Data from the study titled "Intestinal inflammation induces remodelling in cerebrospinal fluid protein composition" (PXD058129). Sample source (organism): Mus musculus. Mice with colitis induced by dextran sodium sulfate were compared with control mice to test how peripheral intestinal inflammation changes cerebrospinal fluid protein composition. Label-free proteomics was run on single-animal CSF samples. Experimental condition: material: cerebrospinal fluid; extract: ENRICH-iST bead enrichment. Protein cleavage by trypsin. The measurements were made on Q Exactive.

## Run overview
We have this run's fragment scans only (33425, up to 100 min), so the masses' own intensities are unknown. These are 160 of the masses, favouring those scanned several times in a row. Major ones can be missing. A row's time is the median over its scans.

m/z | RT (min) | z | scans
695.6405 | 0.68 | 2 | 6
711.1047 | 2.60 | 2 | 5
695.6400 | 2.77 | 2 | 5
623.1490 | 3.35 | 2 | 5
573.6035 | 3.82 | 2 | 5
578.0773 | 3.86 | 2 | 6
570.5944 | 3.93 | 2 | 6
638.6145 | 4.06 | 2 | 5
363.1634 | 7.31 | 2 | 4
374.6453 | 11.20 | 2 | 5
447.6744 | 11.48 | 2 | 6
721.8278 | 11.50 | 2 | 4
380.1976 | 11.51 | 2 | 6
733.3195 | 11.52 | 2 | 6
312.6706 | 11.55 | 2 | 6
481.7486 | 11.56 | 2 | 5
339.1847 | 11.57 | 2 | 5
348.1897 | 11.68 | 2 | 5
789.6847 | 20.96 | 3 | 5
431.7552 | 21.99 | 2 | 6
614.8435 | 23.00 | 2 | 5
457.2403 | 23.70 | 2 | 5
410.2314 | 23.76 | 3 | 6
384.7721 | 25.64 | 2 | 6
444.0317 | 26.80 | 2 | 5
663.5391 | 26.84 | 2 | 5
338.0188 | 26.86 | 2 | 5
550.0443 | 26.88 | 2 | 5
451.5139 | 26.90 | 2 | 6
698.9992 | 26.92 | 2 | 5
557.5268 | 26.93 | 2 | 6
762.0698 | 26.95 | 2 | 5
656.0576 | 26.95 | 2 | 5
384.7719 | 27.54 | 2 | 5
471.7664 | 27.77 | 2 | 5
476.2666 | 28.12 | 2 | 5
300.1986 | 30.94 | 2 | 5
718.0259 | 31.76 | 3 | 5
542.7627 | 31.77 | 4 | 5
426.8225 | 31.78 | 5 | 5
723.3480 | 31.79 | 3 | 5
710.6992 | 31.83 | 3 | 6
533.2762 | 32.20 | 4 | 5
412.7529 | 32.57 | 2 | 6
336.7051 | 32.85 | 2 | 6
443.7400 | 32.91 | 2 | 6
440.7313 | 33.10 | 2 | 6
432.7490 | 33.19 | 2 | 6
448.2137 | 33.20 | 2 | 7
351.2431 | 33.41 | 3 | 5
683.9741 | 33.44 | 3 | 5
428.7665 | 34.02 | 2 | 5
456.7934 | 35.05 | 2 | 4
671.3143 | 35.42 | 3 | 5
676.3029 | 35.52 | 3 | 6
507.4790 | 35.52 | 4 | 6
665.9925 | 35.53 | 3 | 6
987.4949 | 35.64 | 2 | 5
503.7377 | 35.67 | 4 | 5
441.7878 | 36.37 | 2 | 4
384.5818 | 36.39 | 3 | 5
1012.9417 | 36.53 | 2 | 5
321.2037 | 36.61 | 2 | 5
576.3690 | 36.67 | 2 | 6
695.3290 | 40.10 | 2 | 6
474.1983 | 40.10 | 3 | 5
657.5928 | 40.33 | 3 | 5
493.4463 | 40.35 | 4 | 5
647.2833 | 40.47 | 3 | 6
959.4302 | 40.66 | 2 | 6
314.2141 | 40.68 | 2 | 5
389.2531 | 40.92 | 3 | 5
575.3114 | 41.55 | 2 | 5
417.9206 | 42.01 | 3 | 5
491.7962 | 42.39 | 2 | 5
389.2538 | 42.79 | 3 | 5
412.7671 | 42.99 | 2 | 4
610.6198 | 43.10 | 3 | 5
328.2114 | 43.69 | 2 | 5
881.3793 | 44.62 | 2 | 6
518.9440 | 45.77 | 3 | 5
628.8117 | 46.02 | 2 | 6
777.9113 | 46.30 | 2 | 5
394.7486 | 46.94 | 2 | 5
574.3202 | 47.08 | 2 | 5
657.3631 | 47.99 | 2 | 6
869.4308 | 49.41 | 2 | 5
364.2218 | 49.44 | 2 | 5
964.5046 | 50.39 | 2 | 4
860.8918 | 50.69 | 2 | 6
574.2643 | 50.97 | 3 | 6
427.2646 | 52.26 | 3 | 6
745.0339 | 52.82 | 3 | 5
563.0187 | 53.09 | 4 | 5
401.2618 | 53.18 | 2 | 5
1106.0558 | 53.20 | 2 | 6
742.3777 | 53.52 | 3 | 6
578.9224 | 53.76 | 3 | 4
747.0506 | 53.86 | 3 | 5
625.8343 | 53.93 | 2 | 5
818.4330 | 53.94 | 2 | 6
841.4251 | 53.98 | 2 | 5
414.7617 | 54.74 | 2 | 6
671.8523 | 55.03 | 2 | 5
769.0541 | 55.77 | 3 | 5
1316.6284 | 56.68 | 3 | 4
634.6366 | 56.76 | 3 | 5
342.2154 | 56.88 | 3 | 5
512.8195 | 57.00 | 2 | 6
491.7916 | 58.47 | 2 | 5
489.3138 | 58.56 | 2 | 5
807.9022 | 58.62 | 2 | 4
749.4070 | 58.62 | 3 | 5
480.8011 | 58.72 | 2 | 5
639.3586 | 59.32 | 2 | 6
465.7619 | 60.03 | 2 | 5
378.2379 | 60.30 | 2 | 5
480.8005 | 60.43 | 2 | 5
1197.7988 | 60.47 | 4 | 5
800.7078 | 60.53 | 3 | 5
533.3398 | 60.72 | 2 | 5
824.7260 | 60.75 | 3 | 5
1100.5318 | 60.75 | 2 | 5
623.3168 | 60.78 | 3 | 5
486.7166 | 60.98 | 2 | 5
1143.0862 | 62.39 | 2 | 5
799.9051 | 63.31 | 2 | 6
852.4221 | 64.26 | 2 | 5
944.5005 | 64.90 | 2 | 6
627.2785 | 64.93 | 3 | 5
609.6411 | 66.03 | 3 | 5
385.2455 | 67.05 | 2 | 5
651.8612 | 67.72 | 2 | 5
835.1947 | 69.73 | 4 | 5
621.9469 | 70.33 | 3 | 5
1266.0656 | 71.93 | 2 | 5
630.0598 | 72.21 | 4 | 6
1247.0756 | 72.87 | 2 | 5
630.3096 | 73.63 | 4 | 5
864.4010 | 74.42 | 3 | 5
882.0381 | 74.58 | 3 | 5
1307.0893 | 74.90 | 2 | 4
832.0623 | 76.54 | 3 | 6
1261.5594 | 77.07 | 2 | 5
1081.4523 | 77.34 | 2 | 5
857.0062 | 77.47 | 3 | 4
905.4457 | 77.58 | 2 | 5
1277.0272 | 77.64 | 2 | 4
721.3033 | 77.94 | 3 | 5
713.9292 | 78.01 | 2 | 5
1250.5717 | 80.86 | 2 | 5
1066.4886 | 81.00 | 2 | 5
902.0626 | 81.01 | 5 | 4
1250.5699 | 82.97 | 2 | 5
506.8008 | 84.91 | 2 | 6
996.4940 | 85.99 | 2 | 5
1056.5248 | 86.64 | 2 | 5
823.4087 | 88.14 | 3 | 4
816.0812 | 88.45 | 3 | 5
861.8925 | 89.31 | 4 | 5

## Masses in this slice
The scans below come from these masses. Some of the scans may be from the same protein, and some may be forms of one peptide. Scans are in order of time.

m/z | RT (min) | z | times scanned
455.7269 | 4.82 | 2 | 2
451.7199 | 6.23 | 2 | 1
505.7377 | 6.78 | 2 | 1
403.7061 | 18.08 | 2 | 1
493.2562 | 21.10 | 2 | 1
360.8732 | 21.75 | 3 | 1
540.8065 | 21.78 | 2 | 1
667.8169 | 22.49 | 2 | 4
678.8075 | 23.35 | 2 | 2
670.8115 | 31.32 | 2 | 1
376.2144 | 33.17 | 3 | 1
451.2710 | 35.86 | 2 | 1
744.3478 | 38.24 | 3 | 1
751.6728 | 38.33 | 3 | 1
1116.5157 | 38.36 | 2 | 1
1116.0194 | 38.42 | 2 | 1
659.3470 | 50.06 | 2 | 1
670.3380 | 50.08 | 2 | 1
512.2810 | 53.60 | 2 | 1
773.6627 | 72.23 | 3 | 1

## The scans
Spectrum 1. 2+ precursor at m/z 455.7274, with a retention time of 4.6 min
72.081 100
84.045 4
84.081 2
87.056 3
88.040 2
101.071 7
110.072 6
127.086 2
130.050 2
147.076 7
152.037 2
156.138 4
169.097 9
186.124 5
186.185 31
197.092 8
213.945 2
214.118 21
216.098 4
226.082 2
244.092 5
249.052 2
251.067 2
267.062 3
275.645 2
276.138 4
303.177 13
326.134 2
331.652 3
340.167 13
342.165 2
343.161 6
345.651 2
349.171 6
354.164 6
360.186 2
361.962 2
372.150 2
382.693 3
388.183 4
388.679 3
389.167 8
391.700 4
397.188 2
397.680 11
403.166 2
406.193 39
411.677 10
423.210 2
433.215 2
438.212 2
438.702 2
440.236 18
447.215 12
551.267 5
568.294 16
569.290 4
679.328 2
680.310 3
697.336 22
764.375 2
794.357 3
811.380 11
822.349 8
Peptide matches:
1. VNEQHRQ 0.99
Fragment annotation: immonium V at 72.081, immonium E-H2O at 84.045, immonium N at 87.056, immonium Q at 101.071, immonium H at 110.072, y1-NH3+ at 130.050, y1+ at 147.076, a2+ at 186.124, b2-NH3+ at 197.092, b2+ at 214.118, NE-CO internal at 216.098, NE-H2O internal at 226.082, NE internal at 244.092, y4-NH3++ at 276.138, y2+ at 303.177, b3-NH3+ at 326.134, y5-H2O++ at 340.167, b3+ at 343.161, y5++ at 349.171, NEQ internal at 372.150, b6++ at 382.693, y6-H2O++ at 397.188, y6-NH3++ at 397.680, y6++ at 406.193, y3-NH3+ at 423.210, y3+ at 440.236, precursor-NH3++ at 447.215, y4-NH3+ at 551.267, y4+ at 568.294, y5-H2O+ at 679.328, y5-NH3+ at 680.310, y5+ at 697.336, b6+ at 764.375, y6-NH3+ at 794.357, y6+ at 811.380

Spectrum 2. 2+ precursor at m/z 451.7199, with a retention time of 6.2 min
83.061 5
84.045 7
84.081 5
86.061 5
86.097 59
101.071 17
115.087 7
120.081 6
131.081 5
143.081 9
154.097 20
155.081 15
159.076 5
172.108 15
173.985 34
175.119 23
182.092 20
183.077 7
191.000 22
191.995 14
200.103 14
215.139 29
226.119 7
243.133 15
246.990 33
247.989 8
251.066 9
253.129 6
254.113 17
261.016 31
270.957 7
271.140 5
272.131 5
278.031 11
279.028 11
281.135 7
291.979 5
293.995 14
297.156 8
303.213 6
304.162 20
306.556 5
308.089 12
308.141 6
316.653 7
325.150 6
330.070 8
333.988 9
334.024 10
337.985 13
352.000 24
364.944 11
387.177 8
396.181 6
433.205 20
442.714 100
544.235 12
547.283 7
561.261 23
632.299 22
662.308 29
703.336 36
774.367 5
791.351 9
Peptide matches:
1. QAAAQEER 0.99
Fragment annotation: immonium E-H2O at 84.045, a1+ at 101.071, AA-CO internal at 115.087, AA internal at 143.081, a2+ at 172.108, y1+ at 175.119, b2-H2O+ at 182.092, b2-NH3+ at 183.077, b2+ at 200.103, b3-H2O+ at 253.129, b3-NH3+ at 254.113, b3+ at 271.140, y4-H2O++ at 272.131, y4++ at 281.135, y2+ at 304.162, y5-NH3++ at 308.141, y5++ at 316.653, b4-NH3+ at 325.150, y3+ at 433.205, precursor-H2O++ at 442.714, y4-NH3+ at 544.235, y4+ at 561.261, y5+ at 632.299, y6+ at 703.336, y7+ at 774.367

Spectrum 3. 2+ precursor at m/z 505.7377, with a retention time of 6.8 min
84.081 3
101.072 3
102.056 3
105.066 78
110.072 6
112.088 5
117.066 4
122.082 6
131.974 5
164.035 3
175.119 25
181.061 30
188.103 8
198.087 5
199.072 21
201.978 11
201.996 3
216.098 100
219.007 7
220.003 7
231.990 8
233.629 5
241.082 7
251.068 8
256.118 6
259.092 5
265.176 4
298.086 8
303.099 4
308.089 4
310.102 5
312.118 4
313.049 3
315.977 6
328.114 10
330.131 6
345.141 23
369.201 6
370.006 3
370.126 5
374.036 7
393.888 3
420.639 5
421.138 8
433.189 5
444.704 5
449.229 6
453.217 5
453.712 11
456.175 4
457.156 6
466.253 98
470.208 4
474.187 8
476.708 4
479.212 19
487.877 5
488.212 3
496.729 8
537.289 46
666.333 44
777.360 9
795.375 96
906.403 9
Peptide matches:
1. SQEEAPGHR 0.99
Fragment annotation: immonium Q at 101.072, immonium E at 102.056, immonium H at 110.072, immonium R-NH3 at 112.088, y1+ at 175.119, a2+ at 188.103, b2-H2O+ at 198.087, b2-NH3+ at 199.072, b2+ at 216.098, y4++ at 233.629, EE-H2O internal at 241.082, EE internal at 259.092, EEA-H2O internal at 312.118, b3-NH3+ at 328.114, EEA internal at 330.131, b3+ at 345.141, y3+ at 369.201, y4-NH3+ at 449.229, y8-H2O++ at 453.217, y8-NH3++ at 453.712, b4-H2O+ at 456.175, b4-NH3+ at 457.156, y4+ at 466.253, b4+ at 474.187, precursor-H2O++ at 496.729, y5+ at 537.289, y6+ at 666.333, y7-H2O+ at 777.360, y7+ at 795.375, y8-NH3+ at 906.403

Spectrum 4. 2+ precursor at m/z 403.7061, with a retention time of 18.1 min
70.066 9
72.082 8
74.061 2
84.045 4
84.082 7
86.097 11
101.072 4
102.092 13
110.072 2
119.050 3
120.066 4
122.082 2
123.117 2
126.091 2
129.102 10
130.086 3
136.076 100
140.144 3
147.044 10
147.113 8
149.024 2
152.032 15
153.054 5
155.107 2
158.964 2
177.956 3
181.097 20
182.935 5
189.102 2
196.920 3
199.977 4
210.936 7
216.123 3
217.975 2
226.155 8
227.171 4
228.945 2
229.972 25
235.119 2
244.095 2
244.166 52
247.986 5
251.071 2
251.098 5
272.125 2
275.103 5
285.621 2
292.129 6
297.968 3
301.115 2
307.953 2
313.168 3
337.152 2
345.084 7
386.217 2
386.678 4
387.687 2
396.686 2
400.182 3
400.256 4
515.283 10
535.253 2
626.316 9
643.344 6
Peptide matches:
1. YQDGVPK 0.99
Fragment annotation: immonium P at 70.066, immonium V at 72.082, immonium Q-NH3 at 84.045, immonium K-NH3 at 84.082, immonium Q at 101.072, y1-H2O+ at 129.102, y1-NH3+ at 130.086, immonium Y at 136.076, y1+ at 147.113, y2-H2O+ at 226.155, QD internal at 244.095, y2+ at 244.166, DGV internal at 272.125, b2-NH3+ at 275.103, b2+ at 292.129, QDG internal at 301.115, y6-H2O++ at 313.168, QDGV internal at 400.182, y4+ at 400.256, y5+ at 515.283, y6-NH3+ at 626.316, y6+ at 643.344

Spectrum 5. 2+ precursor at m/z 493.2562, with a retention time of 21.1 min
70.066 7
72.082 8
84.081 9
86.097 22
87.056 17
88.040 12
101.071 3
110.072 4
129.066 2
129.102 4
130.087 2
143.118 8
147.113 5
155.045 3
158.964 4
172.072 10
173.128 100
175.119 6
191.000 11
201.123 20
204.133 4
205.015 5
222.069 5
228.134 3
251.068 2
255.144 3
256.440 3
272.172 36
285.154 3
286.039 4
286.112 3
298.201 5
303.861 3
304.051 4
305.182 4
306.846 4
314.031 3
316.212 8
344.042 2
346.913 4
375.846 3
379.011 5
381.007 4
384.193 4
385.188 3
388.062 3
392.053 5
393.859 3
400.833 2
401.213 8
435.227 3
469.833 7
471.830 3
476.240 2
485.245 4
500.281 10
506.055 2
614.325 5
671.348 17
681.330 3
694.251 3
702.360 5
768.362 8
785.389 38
Peptide matches:
1. SLNGNVEPR 0.99
Fragment annotation: immonium P at 70.066, immonium V at 72.082, immonium L/I at 86.097, immonium N at 87.056, NG internal at 172.072, a2+ at 173.128, y1+ at 175.119, b2+ at 201.123, LN internal at 228.134, y2-NH3+ at 255.144, y2+ at 272.172, LNG internal at 285.154, y3+ at 401.213, y4+ at 500.281, y5+ at 614.325, y6+ at 671.348, y7-NH3+ at 768.362, y7+ at 785.389

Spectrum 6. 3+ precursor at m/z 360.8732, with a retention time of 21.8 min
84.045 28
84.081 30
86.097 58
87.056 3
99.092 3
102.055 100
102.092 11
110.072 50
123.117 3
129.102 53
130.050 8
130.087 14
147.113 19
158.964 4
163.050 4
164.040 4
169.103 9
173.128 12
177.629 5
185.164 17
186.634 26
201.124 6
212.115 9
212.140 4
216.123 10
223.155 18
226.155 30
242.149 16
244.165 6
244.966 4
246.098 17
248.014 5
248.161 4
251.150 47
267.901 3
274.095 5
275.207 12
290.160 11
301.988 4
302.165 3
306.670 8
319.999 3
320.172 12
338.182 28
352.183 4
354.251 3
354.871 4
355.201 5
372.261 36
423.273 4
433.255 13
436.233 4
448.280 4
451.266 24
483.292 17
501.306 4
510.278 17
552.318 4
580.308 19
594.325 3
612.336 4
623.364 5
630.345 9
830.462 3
Peptide matches:
1. HLSLEEPKK 0.99
Fragment annotation: immonium E-H2O at 84.045, immonium K-NH3 at 84.081, immonium L/I at 86.097, immonium E at 102.055, immonium H at 110.072, y1-H2O+ at 129.102, y1-NH3+ at 130.087, y1+ at 147.113, LS-CO internal at 173.128, y3++ at 186.634, LS internal at 201.124, a2+ at 223.155, PK internal at 226.155, y4-H2O++ at 242.149, b2+ at 251.150, y2+ at 275.207, y5-H2O++ at 306.670, b3-H2O+ at 320.172, b3+ at 338.182, y3-H2O+ at 354.251, precursor-H2O+++ at 354.871, precursor-NH3+++ at 355.201, y3+ at 372.261, a4+ at 423.273, b4-H2O+ at 433.255, b4+ at 451.266, y4-H2O+ at 483.292, y4+ at 501.306, b5+ at 580.308, y5-H2O+ at 612.336, y5+ at 630.345, y7+ at 830.462

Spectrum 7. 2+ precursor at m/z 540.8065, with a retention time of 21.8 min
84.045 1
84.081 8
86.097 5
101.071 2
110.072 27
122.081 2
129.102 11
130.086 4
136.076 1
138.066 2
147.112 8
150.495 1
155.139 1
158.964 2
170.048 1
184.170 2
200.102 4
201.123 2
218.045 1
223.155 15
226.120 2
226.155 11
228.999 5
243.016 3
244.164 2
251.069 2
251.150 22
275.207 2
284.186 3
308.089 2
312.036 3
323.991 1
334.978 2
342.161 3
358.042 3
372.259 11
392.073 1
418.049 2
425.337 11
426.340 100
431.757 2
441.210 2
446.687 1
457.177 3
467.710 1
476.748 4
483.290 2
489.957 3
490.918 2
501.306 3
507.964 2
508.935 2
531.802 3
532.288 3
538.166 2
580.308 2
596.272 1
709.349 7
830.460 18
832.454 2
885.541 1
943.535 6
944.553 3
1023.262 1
The same neutral mass as scan 6, at another charge and at about the same time. Recurring here: that scan's b2+, b5+, y1+, y2+, y3+, y4+ and y7+.
Peptide matches:
1. HLSLEEPKK 0.99
Fragment annotation: immonium E-H2O at 84.045, immonium K-NH3 at 84.081, immonium L/I at 86.097, immonium H at 110.072, y1-H2O+ at 129.102, y1-NH3+ at 130.086, y1+ at 147.112, a2+ at 223.155, b2+ at 251.150, y2+ at 275.207, y3+ at 372.259, y4-H2O+ at 483.290, y4+ at 501.306, precursor-H2O++ at 531.802, precursor-NH3++ at 532.288, b5+ at 580.308, b6+ at 709.349, y7+ at 830.460, y8+ at 943.535

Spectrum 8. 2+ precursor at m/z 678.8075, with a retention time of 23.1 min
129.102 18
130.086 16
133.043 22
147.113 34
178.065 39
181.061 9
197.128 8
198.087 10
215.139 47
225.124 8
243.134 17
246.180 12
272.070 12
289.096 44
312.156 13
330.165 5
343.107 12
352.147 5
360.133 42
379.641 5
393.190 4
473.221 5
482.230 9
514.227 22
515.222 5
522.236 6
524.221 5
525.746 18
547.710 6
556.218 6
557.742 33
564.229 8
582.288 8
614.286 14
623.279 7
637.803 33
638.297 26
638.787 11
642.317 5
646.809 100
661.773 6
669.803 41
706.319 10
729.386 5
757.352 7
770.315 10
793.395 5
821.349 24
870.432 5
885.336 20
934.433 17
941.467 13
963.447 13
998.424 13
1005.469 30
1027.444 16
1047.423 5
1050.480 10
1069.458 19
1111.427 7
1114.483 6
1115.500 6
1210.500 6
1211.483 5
Peptide matches:
1. ELSPDGTM[Oxidation]NQVK and a sodium ion in place of a proton (+21.982 Da), position not fixed by the fragments 0.90
Fragment annotation: y1-H2O+ at 129.102, y1-NH3+ at 130.086, y1+ at 147.113, a2+ at 215.139, b2-H2O+ at 225.124, b2+ at 243.134, y2+ at 246.180, b3-H2O+ at 312.156, b3+ at 330.165, y9-CH4SO++ at 482.230, y9++ at 514.227, y10-CH4SO++ at 525.746, y10++ at 557.742, b5+ at 564.229, y11-CH4SO++ at 582.288, y11++ at 614.286, precursor-CH4SO++ at 646.809, precursor-H2O++ at 669.803, y7-CH4SO+ at 729.386, y7+ at 793.395, y9-CH4SO+ at 963.447, y9+ at 1027.444, y10-CH4SO+ at 1050.480, b10+ at 1111.427, y10+ at 1114.483, b11+ at 1210.500

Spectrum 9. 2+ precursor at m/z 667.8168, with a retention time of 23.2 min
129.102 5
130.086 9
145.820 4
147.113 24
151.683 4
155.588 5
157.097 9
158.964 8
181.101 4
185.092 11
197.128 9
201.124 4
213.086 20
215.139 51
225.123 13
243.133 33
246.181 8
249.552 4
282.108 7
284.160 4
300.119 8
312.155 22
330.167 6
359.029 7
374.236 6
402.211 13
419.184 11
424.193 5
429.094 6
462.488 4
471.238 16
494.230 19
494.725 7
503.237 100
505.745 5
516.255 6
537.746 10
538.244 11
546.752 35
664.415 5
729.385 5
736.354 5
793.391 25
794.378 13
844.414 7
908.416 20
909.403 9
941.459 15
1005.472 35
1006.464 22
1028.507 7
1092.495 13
Relative to scan 8, this peptide measures about 21.98 Da lighter. Shared peaks include scan 8's b2+, b3+, y1+, y2+ and y7+. Moved by the same mass, divided by the ion's charge: that scan's y9+ to 1005.472, y9++ to 503.237, y10+ to 1092.495, y10++ to 546.752.
Peptide matches:
1. ELSPDGTM[Oxidation]NQVK 0.99
Fragment annotation: y1-H2O+ at 129.102, y1-NH3+ at 130.086, y1+ at 147.113, SP-CO internal at 157.097, SP internal at 185.092, LS internal at 201.124, PD internal at 213.086, a2+ at 215.139, b2-H2O+ at 225.123, b2+ at 243.133, y2+ at 246.181, SPD-H2O internal at 282.108, SPD internal at 300.119, b3-H2O+ at 312.155, b3+ at 330.167, y3+ at 374.236, y9-CH4SO++ at 471.238, y9-H2O++ at 494.230, y9-NH3++ at 494.725, y9++ at 503.237, y10-H2O++ at 537.746, y10-NH3++ at 538.244, y10++ at 546.752, y7-CH4SO+ at 729.385, y6+ at 736.354, y7+ at 793.391, y8-CH4SO+ at 844.414, y8+ at 908.416, y9+ at 1005.472, y10+ at 1092.495

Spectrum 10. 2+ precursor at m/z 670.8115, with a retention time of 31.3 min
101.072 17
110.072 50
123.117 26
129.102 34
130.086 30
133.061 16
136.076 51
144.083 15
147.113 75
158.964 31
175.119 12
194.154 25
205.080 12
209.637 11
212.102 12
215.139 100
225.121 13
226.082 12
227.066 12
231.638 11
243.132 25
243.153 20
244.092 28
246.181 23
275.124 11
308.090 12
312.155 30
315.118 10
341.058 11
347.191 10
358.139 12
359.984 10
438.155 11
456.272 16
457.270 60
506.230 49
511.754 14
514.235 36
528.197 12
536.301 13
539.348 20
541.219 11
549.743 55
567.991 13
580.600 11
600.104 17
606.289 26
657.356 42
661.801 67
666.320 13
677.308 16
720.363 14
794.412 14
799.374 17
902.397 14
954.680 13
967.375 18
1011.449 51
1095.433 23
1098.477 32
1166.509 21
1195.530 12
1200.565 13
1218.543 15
Compared with scan 8, the neutral mass is about 15.99 Da lighter. Recurring here: that scan's b2+, y1+ and y2+. Shifted by that mass, divided by the ion's charge: scan 8's b10+ to 1095.433, y9+ to 1011.449, y9++ to 506.230, y10+ to 1098.477, y10++ to 549.743.
Peptide matches:
1. ELSPDGTMNQVK with a sodium ion in place of a proton (+21.982 Da) (unlocalised) 0.90
Fragment annotation: immonium Q at 101.072, y1-H2O+ at 129.102, y1-NH3+ at 130.086, y1+ at 147.113, a2+ at 215.139, b2-H2O+ at 225.121, b2+ at 243.132, y2+ at 246.181, b3-H2O+ at 312.155, y9++ at 506.230, y10++ at 549.743, y11++ at 606.289, precursor-H2O++ at 661.801, y6+ at 720.363, b9+ at 967.375, y9+ at 1011.449, b10+ at 1095.433, y10+ at 1098.477

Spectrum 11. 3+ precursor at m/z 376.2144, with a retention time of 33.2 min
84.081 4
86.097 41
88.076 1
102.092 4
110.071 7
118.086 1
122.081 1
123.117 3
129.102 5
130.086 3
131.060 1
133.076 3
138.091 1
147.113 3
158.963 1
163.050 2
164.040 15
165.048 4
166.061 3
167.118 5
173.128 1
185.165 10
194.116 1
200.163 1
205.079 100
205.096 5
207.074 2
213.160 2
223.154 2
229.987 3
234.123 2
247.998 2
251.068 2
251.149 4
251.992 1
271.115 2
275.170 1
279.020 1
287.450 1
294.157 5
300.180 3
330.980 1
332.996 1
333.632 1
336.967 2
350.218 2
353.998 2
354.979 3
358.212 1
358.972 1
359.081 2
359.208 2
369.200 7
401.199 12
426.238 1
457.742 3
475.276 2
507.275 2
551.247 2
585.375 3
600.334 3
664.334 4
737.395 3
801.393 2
Peptide matches:
1. IVIHLEM[Oxidation]GAK 0.99
Fragment annotation: immonium K-NH3 at 84.081, immonium L/I at 86.097, immonium H at 110.071, y1-H2O+ at 129.102, y1-NH3+ at 130.086, y3++ at 138.091, y1+ at 147.113, a2+ at 185.165, b2+ at 213.160, y3+ at 275.170, VIH internal at 350.218, y7-CH4SO++ at 369.200, y7++ at 401.199, y8++ at 457.742, y9-CH4SO++ at 475.276, y9++ at 507.275, y5+ at 551.247, y6-CH4SO+ at 600.334, y6+ at 664.334, y7-CH4SO+ at 737.395, y7+ at 801.393

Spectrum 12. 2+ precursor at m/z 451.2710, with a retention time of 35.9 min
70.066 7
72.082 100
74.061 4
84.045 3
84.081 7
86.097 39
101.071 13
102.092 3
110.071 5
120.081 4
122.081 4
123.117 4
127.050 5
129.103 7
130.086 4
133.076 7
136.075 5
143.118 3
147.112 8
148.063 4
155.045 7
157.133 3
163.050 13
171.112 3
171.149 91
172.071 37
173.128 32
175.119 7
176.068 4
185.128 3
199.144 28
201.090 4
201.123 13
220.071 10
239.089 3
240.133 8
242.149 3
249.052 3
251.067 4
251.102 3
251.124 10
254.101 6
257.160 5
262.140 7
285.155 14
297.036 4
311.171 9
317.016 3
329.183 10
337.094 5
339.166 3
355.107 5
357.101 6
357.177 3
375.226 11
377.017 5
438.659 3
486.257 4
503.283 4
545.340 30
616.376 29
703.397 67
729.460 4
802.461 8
Peptide matches:
1. VVSLQLDK 0.99
Fragment annotation: immonium V at 72.082, immonium Q-NH3 at 84.045, immonium K-NH3 at 84.081, immonium L/I at 86.097, immonium Q at 101.071, y1-H2O+ at 129.103, y1-NH3+ at 130.086, y1+ at 147.112, a2+ at 171.149, SL-CO internal at 173.128, b2+ at 199.144, SL internal at 201.123, LQ internal at 242.149, y2+ at 262.140, SLQ-H2O internal at 311.171, SLQ internal at 329.183, QLD internal at 357.177, y3+ at 375.226, y4-NH3+ at 486.257, y4+ at 503.283, y5+ at 616.376, y6+ at 703.397, y7+ at 802.461

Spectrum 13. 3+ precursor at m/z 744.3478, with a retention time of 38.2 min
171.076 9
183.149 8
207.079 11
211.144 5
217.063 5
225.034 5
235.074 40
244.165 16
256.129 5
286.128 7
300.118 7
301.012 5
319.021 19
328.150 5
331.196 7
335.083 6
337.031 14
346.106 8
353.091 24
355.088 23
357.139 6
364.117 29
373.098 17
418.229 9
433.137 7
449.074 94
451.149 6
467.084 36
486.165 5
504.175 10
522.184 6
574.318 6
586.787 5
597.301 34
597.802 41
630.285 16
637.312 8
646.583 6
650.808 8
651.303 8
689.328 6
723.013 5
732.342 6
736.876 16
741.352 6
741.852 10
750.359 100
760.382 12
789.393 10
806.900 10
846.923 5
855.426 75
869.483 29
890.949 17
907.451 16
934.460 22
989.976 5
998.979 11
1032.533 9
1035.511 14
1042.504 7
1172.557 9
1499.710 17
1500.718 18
Peptide matches:
1. M[Oxidation]SESAPLPETHQFGEGVSSPK 0.99
Fragment annotation: b2-CH4SO+ at 171.076, PL-CO internal at 183.149, a2+ at 207.079, PL internal at 211.144, b2-H2O+ at 217.063, b2+ at 235.074, y2+ at 244.165, SAP internal at 256.129, b3-CH4SO+ at 300.118, PET internal at 328.150, y3+ at 331.196, b3-H2O+ at 346.106, b3+ at 364.117, y4+ at 418.229, b4-H2O+ at 433.137, b4+ at 451.149, b5-H2O+ at 504.175, b5+ at 522.184, y6+ at 574.318, y11++ at 586.787, y12++ at 637.312, precursor-CH4SO+++ at 723.013, y14-H2O++ at 741.352, y14-NH3++ at 741.852, y14++ at 750.359, y8+ at 760.382, y15++ at 806.900, y16++ at 855.426, y17++ at 890.949, y9+ at 907.451, y18++ at 934.460, y19-H2O++ at 989.976, y19++ at 998.979, y10+ at 1035.511, y20++ at 1042.504, y11+ at 1172.557, y14+ at 1499.710, y14+ 13C at 1500.718

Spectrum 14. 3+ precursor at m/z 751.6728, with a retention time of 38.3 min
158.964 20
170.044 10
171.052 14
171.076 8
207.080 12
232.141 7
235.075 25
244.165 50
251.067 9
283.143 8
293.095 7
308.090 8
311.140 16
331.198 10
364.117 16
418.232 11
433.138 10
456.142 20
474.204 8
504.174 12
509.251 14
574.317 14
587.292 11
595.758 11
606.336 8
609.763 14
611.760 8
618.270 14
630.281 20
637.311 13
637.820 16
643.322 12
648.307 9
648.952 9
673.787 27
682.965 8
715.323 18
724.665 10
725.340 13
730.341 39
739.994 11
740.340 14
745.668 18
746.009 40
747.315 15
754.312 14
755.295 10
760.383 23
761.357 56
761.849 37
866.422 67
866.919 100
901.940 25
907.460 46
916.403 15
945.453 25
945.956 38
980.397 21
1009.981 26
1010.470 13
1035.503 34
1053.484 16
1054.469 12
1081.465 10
Relative to scan 13, the neutral mass is about 21.98 Da heavier. Recurring here: that scan's y2+, y3+, y4+, y6+, y8+, y9+, y10+ and y12++. Shifted by that mass, divided by the ion's charge: scan 13's y14++ to 761.357, y16++ to 866.422, y17++ to 901.940, y18++ to 945.453, y19++ to 1009.981.
Peptide matches:
1. M[Oxidation]SESAPLPETHQFGEGVSSPK and a sodium ion in place of a proton (+21.982 Da), position not fixed by the fragments 0.90
Fragment annotation: b2-CH4SO+ at 171.076, a2+ at 207.080, b2+ at 235.075, y2+ at 244.165, y3+ at 331.198, b3+ at 364.117, y4+ at 418.232, b4-H2O+ at 433.138, b5-H2O+ at 504.174, y10-H2O++ at 509.251, y6+ at 574.317, b11++ at 609.763, y12++ at 637.311, b12++ at 673.787, precursor-CH4SO+++ at 730.341, precursor-H2O+++ at 745.668, precursor-NH3+++ at 746.009, b13++ at 747.315, y8+ at 760.383, y14++ at 761.357, y16++ at 866.422, y16++ 13C at 866.919, y17++ at 901.940, y9+ at 907.460, b9-CH4SO+ at 916.403, y18++ at 945.453, y18++ 13C at 945.956, b9+ at 980.397, y19++ at 1009.981, y10+ at 1035.503, y20++ at 1053.484, b10+ at 1081.465

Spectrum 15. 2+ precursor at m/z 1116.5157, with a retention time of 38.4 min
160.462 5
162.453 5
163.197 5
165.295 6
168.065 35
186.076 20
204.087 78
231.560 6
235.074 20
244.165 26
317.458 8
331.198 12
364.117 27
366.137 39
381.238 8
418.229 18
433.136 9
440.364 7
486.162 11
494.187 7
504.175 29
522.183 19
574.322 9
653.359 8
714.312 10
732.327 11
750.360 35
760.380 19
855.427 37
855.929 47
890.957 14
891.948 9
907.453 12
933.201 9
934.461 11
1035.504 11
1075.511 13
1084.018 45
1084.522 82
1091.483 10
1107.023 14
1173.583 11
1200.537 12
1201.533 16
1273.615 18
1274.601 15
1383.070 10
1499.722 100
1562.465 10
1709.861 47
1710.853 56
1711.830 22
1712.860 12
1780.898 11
Peptide matches:
1. M[Oxidation]SESAPLPETHQFGEGVSSPK selected as M+1 0.99
Fragment annotation: b2+ at 235.074, y2+ at 244.165, y3+ at 331.198, b3+ at 364.117, y4+ at 418.229, b4-H2O+ at 433.136, a5+ at 494.187, b5-H2O+ at 504.175, b5+ at 522.183, y6+ at 574.322, b7-H2O+ at 714.312, b7+ at 732.327, y14++ at 750.360, y8+ at 760.380, y16++ at 855.427, y16++ 13C at 855.929, y17++ at 890.957, y9+ at 907.453, y18++ at 934.461, y10+ at 1035.504, precursor-CH4SO++ at 1084.018, precursor-CH4SO++ 13C at 1084.522, precursor-H2O++ at 1107.023, y12+ at 1273.615, y14+ at 1499.722, y16+ at 1709.861, y16+ 13C at 1710.853, y17+ at 1780.898

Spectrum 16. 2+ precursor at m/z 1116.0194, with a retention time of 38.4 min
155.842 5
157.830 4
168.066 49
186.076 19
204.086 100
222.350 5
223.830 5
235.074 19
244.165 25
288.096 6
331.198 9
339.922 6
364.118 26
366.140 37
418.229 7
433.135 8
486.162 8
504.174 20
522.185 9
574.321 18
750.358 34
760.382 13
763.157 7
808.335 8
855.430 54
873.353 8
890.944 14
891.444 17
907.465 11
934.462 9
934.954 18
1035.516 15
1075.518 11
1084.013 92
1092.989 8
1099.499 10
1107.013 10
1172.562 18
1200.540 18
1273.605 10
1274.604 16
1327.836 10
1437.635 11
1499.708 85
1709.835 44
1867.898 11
The same neutral mass as scan 13, in a different charge state and at about the same time. The peaks in common include that scan's y9+, y10+, y11+, y14+, y14++, y16++, y17++ and y18++.
Peptide matches:
1. M[Oxidation]SESAPLPETHQFGEGVSSPK 0.99
Fragment annotation: b2+ at 235.074, y2+ at 244.165, y3+ at 331.198, b3+ at 364.118, y4+ at 418.229, b4-H2O+ at 433.135, b5-H2O+ at 504.174, b5+ at 522.185, y6+ at 574.321, y14++ at 750.358, y8+ at 760.382, y16++ at 855.430, y17++ at 890.944, y17++ 13C at 891.444, y9+ at 907.465, y18++ at 934.462, y10+ at 1035.516, precursor-CH4SO++ at 1084.013, precursor-H2O++ at 1107.013, y11+ at 1172.562, y12+ at 1273.605, y14+ at 1499.708, y16+ at 1709.835, y18+ at 1867.898

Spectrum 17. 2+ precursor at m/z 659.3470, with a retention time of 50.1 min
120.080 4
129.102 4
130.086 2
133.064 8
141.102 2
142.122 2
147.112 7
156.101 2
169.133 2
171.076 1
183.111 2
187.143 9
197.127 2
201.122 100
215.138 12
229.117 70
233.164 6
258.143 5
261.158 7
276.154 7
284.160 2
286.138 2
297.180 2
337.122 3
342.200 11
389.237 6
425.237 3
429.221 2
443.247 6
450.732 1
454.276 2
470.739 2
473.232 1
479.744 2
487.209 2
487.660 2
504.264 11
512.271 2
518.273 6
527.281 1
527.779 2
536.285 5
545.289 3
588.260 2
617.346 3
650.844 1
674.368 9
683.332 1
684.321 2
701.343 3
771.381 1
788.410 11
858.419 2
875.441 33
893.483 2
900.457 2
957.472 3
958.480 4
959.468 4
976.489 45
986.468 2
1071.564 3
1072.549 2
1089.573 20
Peptide matches:
1. DILTSNGIDIEK 0.99
Fragment annotation: y1-H2O+ at 129.102, y1-NH3+ at 130.086, y1+ at 147.112, LT-CO internal at 187.143, LT-H2O internal at 197.127, a2+ at 201.122, LT internal at 215.138, b2+ at 229.117, y2-H2O+ at 258.143, y2+ at 276.154, GID internal at 286.138, b3+ at 342.200, y3+ at 389.237, b4-H2O+ at 425.237, y8-H2O++ at 429.221, b4+ at 443.247, y9-H2O++ at 479.744, y4+ at 504.264, b5-H2O+ at 512.271, y10-H2O++ at 536.285, y10++ at 545.289, y5+ at 617.346, y6+ at 674.368, b7-H2O+ at 683.332, b7-NH3+ at 684.321, b7+ at 701.343, y7-NH3+ at 771.381, y7+ at 788.410, y8-NH3+ at 858.419, y8+ at 875.441, y9-H2O+ at 958.480, y9-NH3+ at 959.468, y9+ at 976.489, y10-H2O+ at 1071.564, y10-NH3+ at 1072.549, y10+ at 1089.573

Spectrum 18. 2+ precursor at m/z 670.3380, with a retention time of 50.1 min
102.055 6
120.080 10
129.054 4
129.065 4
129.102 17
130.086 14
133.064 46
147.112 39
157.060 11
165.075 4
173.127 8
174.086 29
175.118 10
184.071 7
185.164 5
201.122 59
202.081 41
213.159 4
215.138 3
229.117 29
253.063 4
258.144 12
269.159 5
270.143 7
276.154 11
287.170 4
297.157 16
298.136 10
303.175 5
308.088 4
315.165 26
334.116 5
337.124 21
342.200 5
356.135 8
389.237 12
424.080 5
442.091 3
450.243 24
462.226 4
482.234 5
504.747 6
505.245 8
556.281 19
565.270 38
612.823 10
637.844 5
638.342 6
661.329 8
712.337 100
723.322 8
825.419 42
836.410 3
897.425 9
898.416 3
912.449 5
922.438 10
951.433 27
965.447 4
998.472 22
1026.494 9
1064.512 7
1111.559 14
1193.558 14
Peptide matches: unknown

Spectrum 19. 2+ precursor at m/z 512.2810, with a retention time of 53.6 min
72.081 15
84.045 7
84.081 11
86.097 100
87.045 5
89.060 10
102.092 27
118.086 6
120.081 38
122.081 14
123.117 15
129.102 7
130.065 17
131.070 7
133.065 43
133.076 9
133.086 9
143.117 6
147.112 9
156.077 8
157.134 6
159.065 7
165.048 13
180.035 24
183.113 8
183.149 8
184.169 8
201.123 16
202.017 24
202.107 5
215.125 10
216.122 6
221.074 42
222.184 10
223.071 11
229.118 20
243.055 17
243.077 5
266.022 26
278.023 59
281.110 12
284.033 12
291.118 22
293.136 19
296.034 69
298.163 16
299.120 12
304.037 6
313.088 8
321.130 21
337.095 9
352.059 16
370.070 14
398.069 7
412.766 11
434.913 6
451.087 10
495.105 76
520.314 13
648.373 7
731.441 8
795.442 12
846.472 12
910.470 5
Peptide matches:
1. LDFQLM[Oxidation]LK 0.99
Fragment annotation: immonium Q-NH3 at 84.045, immonium K-NH3 at 84.081, immonium L/I at 86.097, immonium F at 120.081, y1-H2O+ at 129.102, y1+ at 147.112, a2+ at 201.123, b2+ at 229.118, y4+ at 520.314, y5+ at 648.373, y6-CH4SO+ at 731.441, y6+ at 795.442, y7-CH4SO+ at 846.472, y7+ at 910.470

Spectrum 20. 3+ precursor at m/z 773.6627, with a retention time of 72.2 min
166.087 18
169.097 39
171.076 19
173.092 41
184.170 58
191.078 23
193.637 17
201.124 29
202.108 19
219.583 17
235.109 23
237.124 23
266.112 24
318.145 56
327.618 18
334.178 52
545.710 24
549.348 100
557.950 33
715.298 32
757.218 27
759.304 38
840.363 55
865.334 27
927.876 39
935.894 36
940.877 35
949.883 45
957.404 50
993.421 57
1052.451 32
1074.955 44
Peptide matches: no reliable match

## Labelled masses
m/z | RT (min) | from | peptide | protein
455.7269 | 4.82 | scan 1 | VNEQHRQ | Igfbp2
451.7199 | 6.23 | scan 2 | QAAAQEER | Vgf
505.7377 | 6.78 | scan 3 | SQEEAPGHR | Vgf
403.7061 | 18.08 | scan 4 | YQDGVPK | Cpq
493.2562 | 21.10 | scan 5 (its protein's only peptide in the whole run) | SLNGNVEPR | Enpp2 (rests on one peptide)
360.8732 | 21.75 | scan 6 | HLSLEEPKK | Igfbp2
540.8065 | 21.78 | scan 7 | HLSLEEPKK | Igfbp2
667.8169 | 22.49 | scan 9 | ELSPDGTM[Oxidation]NQVK | Apod
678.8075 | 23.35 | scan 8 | ELSPDGTM[Oxidation]NQVK, carrying a sodium ion in place of a proton (+21.982 Da) at an undetermined site | Apod
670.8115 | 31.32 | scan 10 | ELSPDGTMNQVK with a sodium ion in place of a proton (+21.982 Da) (unlocalised) | Apod
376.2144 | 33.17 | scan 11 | IVIHLEM[Oxidation]GAK | Cpq
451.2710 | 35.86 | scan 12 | VVSLQLDK | Sema6d
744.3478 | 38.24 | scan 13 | M[Oxidation]SESAPLPETHQFGEGVSSPK | Vgf
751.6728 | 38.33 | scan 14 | M[Oxidation]SESAPLPETHQFGEGVSSPK with a sodium ion in place of a proton (+21.982 Da) (unlocalised) | Vgf
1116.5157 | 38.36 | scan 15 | M[Oxidation]SESAPLPETHQFGEGVSSPK selected as M+1 | Vgf
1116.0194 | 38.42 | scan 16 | M[Oxidation]SESAPLPETHQFGEGVSSPK | Vgf
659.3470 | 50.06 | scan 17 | DILTSNGIDIEK | Apod
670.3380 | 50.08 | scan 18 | not assigned | -
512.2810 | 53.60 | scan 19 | LDFQLM[Oxidation]LK | Sema6d
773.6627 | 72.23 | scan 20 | not assigned | -

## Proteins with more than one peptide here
- Scans 1, 6 and 7: 2 peptides of Insulin-like growth factor-binding protein 2 (Igfbp2, P47877). These scans cover residues 176-182 and 189-197 of its 305 residues.
- Scans 2, 3, 13, 14, 15 and 16: 3 peptides of Neurosecretory protein VGF (Vgf, Q0VGU4). These scans cover residues 238-258, 319-326 and 423-431 of its 617 residues.
- Scans 4 and 11: 2 peptides of Carboxypeptidase Q (Cpq, Q9WVJ3). These scans cover residues 220-226 and 250-259 of its 470 residues.
- Scans 8, 9, 10 and 17: 2 peptides of Apolipoprotein D (Apod, P51910). These scans cover residues 80-91 and 165-176 of its 189 residues.
- Scans 12 and 19: 2 peptides of Semaphorin-6D (Sema6d, Q76KF0). These scans cover residues 57-64 and 487-494 of its 1073 residues.